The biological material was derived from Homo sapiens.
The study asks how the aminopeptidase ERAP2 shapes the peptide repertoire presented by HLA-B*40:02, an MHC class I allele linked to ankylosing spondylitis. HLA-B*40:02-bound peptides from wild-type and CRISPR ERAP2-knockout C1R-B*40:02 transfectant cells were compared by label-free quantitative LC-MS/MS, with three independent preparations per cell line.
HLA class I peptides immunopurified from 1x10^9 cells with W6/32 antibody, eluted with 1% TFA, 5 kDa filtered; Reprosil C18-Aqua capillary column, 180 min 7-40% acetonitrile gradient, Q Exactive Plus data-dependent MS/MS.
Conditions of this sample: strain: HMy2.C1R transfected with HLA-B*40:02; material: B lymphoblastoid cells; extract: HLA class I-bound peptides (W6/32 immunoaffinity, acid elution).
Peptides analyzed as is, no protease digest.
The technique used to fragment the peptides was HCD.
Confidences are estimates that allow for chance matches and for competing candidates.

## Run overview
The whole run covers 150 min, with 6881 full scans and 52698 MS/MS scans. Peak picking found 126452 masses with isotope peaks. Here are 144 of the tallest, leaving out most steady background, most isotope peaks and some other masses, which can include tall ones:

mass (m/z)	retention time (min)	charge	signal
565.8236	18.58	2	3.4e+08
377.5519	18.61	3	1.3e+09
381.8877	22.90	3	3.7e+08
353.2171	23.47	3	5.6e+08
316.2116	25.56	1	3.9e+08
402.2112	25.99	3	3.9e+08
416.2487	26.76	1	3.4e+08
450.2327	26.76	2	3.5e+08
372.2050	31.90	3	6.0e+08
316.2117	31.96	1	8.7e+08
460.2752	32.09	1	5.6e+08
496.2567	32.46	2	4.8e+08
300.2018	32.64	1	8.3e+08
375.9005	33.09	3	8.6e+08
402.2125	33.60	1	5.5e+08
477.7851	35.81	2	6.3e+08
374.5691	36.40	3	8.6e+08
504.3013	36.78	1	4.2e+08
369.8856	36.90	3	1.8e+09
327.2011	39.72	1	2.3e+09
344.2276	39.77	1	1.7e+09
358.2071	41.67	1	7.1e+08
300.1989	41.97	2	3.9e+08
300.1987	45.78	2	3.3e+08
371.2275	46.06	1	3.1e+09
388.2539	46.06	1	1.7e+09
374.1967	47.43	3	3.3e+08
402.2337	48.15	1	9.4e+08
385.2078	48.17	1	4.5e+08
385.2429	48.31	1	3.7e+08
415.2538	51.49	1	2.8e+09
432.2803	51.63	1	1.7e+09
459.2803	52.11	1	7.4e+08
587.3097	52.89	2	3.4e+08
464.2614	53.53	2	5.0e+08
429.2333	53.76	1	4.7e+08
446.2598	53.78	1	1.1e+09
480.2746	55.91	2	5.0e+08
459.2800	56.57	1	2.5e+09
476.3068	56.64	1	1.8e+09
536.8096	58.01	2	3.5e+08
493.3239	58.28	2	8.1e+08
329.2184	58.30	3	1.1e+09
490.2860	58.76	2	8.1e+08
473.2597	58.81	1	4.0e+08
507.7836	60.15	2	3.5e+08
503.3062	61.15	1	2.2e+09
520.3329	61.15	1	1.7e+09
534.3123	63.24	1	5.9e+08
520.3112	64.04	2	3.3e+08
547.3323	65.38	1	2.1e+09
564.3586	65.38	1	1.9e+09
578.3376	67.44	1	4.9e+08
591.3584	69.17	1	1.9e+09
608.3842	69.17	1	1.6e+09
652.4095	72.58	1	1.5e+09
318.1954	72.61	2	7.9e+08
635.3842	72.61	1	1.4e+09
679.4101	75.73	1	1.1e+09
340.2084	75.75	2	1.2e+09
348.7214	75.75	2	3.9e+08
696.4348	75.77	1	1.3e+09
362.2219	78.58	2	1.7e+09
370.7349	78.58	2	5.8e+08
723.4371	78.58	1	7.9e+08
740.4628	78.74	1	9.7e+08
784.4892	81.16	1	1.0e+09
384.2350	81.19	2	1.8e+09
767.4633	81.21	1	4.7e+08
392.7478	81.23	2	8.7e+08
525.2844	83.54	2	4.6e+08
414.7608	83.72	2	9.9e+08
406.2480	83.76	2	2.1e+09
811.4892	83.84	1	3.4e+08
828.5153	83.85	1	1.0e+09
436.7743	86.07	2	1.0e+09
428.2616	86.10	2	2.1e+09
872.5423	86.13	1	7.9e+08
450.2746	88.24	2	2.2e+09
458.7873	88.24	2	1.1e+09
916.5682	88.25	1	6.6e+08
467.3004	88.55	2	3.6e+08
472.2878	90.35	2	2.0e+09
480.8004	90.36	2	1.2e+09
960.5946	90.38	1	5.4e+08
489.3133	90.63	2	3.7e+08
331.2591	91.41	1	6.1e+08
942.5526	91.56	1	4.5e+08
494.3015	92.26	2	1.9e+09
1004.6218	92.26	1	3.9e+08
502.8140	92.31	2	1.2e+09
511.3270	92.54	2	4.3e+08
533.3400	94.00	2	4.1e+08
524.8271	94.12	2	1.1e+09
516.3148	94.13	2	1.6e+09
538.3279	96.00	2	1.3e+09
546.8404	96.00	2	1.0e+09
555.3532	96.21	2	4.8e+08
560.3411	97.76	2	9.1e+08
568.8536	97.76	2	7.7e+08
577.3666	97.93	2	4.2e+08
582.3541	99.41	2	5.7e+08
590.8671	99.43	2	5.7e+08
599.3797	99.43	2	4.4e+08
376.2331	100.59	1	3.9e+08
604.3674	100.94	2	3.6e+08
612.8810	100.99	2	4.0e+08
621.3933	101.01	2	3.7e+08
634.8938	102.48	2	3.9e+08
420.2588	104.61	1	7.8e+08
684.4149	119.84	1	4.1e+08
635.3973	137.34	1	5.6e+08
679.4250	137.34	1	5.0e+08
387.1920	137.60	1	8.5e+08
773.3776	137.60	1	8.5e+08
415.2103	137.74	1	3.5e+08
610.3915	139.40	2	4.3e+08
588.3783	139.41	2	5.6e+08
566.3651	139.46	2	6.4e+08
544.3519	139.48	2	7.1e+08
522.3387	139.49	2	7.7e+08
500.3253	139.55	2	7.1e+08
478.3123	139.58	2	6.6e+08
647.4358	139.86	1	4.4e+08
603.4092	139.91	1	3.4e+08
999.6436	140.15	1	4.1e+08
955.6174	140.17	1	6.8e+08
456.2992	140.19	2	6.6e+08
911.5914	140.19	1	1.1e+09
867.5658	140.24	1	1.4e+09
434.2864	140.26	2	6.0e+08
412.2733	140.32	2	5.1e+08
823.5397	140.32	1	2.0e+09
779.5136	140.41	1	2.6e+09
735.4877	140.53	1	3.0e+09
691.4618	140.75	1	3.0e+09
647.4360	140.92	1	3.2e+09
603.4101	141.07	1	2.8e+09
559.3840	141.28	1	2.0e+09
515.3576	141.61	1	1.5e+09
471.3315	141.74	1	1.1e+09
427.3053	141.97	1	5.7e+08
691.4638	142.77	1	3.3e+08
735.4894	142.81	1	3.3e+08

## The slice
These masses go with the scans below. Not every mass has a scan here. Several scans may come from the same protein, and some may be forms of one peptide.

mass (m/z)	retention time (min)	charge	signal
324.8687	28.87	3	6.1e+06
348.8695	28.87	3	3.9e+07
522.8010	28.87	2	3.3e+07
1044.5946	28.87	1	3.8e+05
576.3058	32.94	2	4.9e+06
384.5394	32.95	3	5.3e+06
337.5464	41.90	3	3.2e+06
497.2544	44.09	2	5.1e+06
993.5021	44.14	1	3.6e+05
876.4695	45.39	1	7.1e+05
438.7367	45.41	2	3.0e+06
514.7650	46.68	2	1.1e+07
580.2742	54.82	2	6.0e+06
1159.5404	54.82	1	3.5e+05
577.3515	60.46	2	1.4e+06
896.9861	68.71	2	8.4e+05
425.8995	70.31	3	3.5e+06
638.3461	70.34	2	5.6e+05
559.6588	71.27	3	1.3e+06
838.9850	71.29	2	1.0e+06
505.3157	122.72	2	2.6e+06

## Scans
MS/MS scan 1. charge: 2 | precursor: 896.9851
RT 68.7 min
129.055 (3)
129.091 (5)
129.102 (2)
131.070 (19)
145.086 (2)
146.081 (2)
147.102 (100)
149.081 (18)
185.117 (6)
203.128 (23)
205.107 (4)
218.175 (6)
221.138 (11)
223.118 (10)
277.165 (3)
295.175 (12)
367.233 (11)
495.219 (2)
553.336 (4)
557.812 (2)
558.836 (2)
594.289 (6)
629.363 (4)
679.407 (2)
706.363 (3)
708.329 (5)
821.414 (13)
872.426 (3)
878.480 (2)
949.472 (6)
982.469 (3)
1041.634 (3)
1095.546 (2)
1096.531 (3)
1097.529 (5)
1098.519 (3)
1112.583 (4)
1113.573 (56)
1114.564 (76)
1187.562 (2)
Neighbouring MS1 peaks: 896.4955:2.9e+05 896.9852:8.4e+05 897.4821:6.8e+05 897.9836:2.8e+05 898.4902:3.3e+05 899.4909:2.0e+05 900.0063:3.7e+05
Candidate sequences: unassigned

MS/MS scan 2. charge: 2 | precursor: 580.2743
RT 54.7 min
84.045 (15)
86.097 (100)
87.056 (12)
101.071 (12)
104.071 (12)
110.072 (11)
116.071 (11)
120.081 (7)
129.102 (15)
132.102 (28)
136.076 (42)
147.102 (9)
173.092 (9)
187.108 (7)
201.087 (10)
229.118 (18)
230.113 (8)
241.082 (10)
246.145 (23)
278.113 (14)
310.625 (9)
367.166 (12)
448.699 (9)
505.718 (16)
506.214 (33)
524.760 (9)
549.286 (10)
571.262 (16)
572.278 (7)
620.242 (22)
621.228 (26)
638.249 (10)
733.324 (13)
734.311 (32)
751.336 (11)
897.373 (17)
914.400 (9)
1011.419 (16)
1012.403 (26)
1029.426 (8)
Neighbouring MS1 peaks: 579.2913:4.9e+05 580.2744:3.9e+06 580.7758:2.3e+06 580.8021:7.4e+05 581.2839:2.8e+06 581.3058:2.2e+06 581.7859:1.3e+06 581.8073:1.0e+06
Candidate sequences:
1) QENEHIYNL (99%)
Labelled peaks:
  84.05 imm(E-H2O)
  86.10 imm(L/I)
  87.06 imm(N)
  101.07 a1
  110.07 imm(H)
  132.10 y1
  136.08 imm(Y)
  229.12 y2-NH3
  230.11 a2
  241.08 b2-NH3
  246.15 y2
  278.11 internal YN
  310.63 b5-H2O++
  367.17 b6-H2O++
  448.70 b7-H2O++
  505.72 b8-H2O++
  506.21 b8-NH3++
  571.26 precursor-H2O++
  620.24 b5-H2O
  621.23 b5-NH3
  638.25 b5
  733.32 b6-H2O
  734.31 b6-NH3
  751.34 b6
  897.37 b7-NH3
  914.40 b7
  1011.42 b8-NH3

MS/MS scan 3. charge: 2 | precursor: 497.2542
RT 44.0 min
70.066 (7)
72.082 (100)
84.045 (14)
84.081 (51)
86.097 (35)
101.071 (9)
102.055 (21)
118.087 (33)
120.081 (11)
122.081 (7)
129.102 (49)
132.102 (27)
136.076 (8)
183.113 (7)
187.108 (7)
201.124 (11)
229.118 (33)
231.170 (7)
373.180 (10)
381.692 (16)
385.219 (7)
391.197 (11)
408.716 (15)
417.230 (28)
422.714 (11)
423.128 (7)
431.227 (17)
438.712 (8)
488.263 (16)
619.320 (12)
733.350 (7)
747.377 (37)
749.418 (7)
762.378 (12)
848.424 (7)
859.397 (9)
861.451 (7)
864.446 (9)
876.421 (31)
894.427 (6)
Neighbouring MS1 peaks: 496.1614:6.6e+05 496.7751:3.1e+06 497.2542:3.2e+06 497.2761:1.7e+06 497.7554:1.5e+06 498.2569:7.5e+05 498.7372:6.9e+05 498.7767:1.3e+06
Candidate sequences:
1) VERFSQEV (99%)
Labelled peaks:
  72.08 imm(V)
  84.05 imm(E-H2O)
  101.07 imm(Q)
  102.06 imm(E)
  118.09 y1
  120.08 imm(F)
  201.12 a2
  229.12 b2
  385.22 b3
  438.71 b7++
  619.32 b5
  747.38 b6
  848.42 a7
  859.40 b7-NH3
  876.42 b7
  894.43 y7

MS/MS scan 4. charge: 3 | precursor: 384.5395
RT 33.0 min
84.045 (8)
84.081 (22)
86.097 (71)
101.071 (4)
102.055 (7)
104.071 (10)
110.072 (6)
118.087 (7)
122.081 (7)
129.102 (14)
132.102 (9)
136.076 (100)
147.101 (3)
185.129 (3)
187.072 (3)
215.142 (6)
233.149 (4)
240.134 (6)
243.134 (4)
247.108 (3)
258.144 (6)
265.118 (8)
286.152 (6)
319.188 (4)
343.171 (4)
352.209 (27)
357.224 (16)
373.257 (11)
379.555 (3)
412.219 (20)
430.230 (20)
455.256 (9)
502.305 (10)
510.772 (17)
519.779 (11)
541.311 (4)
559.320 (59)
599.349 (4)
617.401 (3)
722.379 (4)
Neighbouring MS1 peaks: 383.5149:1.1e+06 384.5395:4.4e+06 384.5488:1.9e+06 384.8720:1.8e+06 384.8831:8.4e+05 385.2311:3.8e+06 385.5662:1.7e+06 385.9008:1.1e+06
Candidate sequences:
1) KEATYGERVV (99%)
Labelled peaks:
  84.05 imm(E-H2O)
  84.08 imm(K-NH3)
  102.06 imm(E)
  118.09 y1
  136.08 imm(Y)
  187.07 internal GE
  240.13 b2-H2O
  247.11 internal TY-H2O
  258.14 b2
  265.12 internal TY
  286.15 internal ER
  343.17 internal GER
  373.26 y3
  412.22 y7++
  430.23 b4
  502.31 y4
  541.31 y5-H2O
  559.32 y5
  722.38 y6

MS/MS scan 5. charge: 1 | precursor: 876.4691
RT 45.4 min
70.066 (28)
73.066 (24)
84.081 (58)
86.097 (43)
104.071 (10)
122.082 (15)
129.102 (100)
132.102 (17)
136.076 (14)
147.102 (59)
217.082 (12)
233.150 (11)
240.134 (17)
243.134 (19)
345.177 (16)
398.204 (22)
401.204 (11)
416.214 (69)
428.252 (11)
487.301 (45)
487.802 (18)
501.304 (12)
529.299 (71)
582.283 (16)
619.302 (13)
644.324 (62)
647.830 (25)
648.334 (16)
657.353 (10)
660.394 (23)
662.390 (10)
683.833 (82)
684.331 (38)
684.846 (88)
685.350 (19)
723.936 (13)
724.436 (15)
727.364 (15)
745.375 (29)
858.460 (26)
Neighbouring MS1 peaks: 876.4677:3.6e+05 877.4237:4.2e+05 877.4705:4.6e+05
Candidate sequences:
1) SEKALDTL (99%)
Labelled peaks:
  84.08 imm(K-NH3)
  86.10 imm(L/I)
  132.10 y1
  217.08 b2
  233.15 y2
  345.18 b3
  398.20 b4-H2O
  401.20 internal ALDT
  416.21 b4
  428.25 internal KALD
  501.30 a5
  529.30 b5
  644.32 b6
  660.39 y6
  727.36 b7-H2O
  745.38 b7
  858.46 precursor-H2O

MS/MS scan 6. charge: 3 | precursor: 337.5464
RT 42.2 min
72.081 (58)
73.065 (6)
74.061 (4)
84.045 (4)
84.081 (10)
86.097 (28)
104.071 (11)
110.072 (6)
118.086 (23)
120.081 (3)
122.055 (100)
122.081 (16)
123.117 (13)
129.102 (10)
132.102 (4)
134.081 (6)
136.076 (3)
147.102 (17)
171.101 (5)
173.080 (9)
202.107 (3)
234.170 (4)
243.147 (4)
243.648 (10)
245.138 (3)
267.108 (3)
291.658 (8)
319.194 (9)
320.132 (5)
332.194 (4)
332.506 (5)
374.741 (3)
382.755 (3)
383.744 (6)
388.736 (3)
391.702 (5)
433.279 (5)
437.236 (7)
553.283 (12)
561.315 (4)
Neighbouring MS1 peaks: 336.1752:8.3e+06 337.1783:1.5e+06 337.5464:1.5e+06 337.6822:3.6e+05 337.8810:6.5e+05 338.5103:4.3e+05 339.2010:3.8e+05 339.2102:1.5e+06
Candidate sequences:
1) KEKPPITVV (60%)
2) another sequence or form (40%)
Labelled peaks:
  72.08 imm(V)
  74.06 imm(T)
  84.05 imm(E-H2O)
  84.08 imm(K-NH3)
  86.10 imm(L/I)
  118.09 y1
  388.74 b7-H2O++

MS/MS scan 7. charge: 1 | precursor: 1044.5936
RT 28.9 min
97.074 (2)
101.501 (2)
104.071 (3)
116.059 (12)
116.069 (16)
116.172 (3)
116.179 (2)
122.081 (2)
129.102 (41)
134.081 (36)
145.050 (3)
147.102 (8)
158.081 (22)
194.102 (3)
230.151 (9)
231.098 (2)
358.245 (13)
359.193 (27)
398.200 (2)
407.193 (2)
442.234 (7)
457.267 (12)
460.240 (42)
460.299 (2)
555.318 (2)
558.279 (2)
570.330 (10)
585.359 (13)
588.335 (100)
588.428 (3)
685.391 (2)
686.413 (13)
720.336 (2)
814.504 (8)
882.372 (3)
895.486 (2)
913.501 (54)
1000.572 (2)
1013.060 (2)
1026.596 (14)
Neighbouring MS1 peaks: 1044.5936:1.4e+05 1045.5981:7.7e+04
Candidate sequences:
1) TEKTKPEVL (99%)
Labelled peaks:
  230.15 internal KT
  231.10 b2
  358.25 internal KTK
  359.19 b3
  442.23 b4-H2O
  457.27 y4
  460.24 b4
  570.33 b5-H2O
  585.36 y5
  588.34 b5
  685.39 b6
  686.41 y6
  814.50 y7
  895.49 b8-H2O
  913.50 b8

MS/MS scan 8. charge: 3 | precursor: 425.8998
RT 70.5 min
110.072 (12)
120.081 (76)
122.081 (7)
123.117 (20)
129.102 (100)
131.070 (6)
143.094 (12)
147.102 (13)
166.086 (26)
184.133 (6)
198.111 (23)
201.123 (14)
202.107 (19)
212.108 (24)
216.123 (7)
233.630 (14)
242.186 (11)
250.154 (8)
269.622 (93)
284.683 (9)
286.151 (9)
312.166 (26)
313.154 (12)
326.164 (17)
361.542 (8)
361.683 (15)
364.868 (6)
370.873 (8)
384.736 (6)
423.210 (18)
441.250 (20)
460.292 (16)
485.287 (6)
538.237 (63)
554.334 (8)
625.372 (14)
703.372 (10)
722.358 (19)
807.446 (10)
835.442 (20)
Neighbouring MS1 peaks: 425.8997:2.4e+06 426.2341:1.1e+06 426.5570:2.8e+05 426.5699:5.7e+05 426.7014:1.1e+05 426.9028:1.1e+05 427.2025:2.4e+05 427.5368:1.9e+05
Candidate sequences:
1) REHDIAIKFF (99%)
Labelled peaks:
  110.07 imm(H)
  120.08 imm(F)
  166.09 y1
  212.11 b3++
  242.19 internal IK
  269.62 b4++
  286.15 b2
  313.15 y2
  326.16 b5++
  361.68 b6++
  423.21 b3
  441.25 y3
  460.29 internal AIKF
  538.24 b4
  554.33 y4
  625.37 y5
  722.36 b6
  807.45 a7
  835.44 b7

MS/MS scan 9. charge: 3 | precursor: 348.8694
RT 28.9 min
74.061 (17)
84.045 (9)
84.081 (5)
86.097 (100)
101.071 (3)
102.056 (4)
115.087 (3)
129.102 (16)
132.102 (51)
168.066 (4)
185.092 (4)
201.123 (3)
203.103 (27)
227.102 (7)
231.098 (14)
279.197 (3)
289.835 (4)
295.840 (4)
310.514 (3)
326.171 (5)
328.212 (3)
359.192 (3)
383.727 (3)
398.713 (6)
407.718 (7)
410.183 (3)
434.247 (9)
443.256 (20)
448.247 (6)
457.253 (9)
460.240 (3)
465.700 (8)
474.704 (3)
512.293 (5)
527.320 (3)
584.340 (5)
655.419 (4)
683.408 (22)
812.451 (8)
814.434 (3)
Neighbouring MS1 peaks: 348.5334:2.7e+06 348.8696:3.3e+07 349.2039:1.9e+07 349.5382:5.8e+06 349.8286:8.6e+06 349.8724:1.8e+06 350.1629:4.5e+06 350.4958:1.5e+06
The same neutral mass as scan 7, in a different charge state and at about the same time. Recurring here: scan 7's b2, b3 and b4.
Candidate sequences:
1) TEKTKPEVL (95%)
Labelled peaks:
  74.06 a1
  84.05 imm(E-H2O)
  84.08 imm(K-NH3)
  86.10 imm(L/I)
  102.06 imm(E)
  132.10 y1
  203.10 a2
  227.10 internal PE
  231.10 b2
  326.17 internal PEV
  359.19 b3
  398.71 b7-H2O++
  407.72 b7++
  448.25 b8-H2O++
  457.25 b8++
  460.24 b4
  814.43 b7

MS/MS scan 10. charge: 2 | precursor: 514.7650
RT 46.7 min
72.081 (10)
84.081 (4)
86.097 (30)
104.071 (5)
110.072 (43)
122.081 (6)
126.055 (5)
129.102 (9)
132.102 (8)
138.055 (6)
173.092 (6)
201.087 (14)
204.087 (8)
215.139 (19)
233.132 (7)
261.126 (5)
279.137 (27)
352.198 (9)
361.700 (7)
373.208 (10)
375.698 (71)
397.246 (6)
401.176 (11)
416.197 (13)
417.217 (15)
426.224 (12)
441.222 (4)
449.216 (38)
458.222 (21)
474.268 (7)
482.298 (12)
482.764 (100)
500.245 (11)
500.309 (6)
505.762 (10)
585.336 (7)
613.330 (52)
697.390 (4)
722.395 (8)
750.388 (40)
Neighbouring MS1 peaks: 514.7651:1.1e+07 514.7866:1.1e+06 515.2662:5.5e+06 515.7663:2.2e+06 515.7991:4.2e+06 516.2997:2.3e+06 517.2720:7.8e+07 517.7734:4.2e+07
Candidate sequences:
1) REDVIHM[Oxidation]L (99%)
Labelled peaks:
  72.08 imm(V)
  86.10 imm(L/I)
  110.07 imm(H)
  132.10 y1
  215.14 y2-CH4SO
  261.13 y2-H2O
  279.14 y2
  352.20 y3-CH4SO
  375.70 b6++
  401.18 b3
  416.20 y3
  449.22 b7++
  482.76 precursor-CH4SO++
  500.25 b4
  505.76 precursor-H2O++
  585.34 a5
  613.33 b5
  722.40 a6
  750.39 b6

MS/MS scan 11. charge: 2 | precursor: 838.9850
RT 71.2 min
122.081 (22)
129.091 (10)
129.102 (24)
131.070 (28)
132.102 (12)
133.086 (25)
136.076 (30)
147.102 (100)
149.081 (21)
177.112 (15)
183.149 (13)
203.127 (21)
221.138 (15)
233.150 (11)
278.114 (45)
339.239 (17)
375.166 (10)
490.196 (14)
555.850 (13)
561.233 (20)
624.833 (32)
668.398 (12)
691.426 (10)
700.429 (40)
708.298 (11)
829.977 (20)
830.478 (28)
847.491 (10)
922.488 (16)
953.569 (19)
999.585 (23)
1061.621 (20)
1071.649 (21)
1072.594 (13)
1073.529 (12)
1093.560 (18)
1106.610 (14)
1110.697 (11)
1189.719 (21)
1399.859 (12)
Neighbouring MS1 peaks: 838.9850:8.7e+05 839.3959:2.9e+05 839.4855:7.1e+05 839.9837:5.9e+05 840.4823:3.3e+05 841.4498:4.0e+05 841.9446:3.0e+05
Candidate sequences:
1) YNPIKTLKTNTIGTL (99%)
Labelled peaks:
  132.10 y1
  136.08 imm(Y)
  233.15 y2
  278.11 b2
  339.24 internal PIK
  375.17 b3
  691.43 y13-H2O++
  700.43 y13++
  829.98 precursor-H2O++
  830.48 b7
  847.49 y8
  1061.62 y10
  1189.72 y11
  1399.86 y13

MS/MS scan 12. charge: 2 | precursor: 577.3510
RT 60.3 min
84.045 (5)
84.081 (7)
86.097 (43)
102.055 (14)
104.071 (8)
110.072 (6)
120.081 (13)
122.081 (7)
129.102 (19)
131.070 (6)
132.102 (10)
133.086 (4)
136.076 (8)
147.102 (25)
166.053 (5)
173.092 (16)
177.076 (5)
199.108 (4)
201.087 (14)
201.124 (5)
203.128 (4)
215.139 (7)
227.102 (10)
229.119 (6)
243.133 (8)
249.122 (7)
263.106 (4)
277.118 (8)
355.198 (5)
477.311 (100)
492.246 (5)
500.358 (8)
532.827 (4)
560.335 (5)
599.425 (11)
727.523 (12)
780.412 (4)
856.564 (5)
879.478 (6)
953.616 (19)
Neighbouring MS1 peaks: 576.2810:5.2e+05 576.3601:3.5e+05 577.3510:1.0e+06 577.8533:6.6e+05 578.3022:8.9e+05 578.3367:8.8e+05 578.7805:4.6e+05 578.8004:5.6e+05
Candidate sequences:
1) AEPEKVLRVL (99%)
Labelled peaks:
  84.05 imm(E-H2O)
  84.08 imm(K-NH3)
  86.10 imm(L/I)
  102.06 imm(E)
  132.10 y1
  173.09 a2
  199.11 internal EP-CO
  201.09 b2
  227.10 internal EP
  355.20 internal PEK
  477.31 y8++
  500.36 y4
  532.83 y9-H2O++
  599.43 y5
  727.52 y6
  856.56 y7
  953.62 y8

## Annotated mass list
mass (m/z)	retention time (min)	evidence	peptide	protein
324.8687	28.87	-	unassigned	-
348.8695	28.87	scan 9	TEKTKPEVL	FILIP1
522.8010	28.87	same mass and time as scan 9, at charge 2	TEKTKPEVL	FILIP1
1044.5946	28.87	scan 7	TEKTKPEVL	FILIP1
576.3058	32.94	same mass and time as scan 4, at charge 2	KEATYGERVV	RRM2
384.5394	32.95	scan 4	KEATYGERVV	RRM2
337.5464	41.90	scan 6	KEKPPITVV (uncertain)	PRPSAP1 (or a close relative), if the peptide is right
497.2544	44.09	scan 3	VERFSQEV	RRM2 (or a close relative)
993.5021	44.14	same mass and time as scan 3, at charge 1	VERFSQEV	RRM2 (or a close relative)
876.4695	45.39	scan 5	SEKALDTL	CDC27
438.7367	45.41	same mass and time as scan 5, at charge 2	SEKALDTL	CDC27
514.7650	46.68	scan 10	REDVIHM[Oxidation]L	FILIP1
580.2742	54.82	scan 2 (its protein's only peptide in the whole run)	QENEHIYNL	CCDC47 (rests on one peptide)
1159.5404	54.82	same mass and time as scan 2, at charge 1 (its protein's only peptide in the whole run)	QENEHIYNL	CCDC47 (rests on one peptide)
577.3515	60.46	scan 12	AEPEKVLRVL	FILIP1
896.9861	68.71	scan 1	unassigned	-
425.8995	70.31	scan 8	REHDIAIKFF	CDC27
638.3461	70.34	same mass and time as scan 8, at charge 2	REHDIAIKFF	CDC27
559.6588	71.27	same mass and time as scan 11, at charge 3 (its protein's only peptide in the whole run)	YNPIKTLKTNTIGTL	UXS1 (rests on one peptide)
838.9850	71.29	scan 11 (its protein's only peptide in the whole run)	YNPIKTLKTNTIGTL	UXS1 (rests on one peptide)
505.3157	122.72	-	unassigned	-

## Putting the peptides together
- Scans 3 and 4: 2 peptides of Ribonucleoside-diphosphate reductase subunit M2 (RRM2, P31350). These scans cover residues 146-153 and 217-226 of its 389 residues. 1 of the peptides could also come from a close relative.
- Scans 5 and 8: 2 peptides of Cell division cycle protein 27 homolog (CDC27, P30260). These scans cover residues 581-590 and 685-692 of its 824 residues.
- Scans 7, 9, 10 and 12: 3 peptides of Filamin-A-interacting protein 1 (FILIP1, Q7Z7B0). These scans cover residues 94-101, 103-111 and 118-127 of its 1213 residues.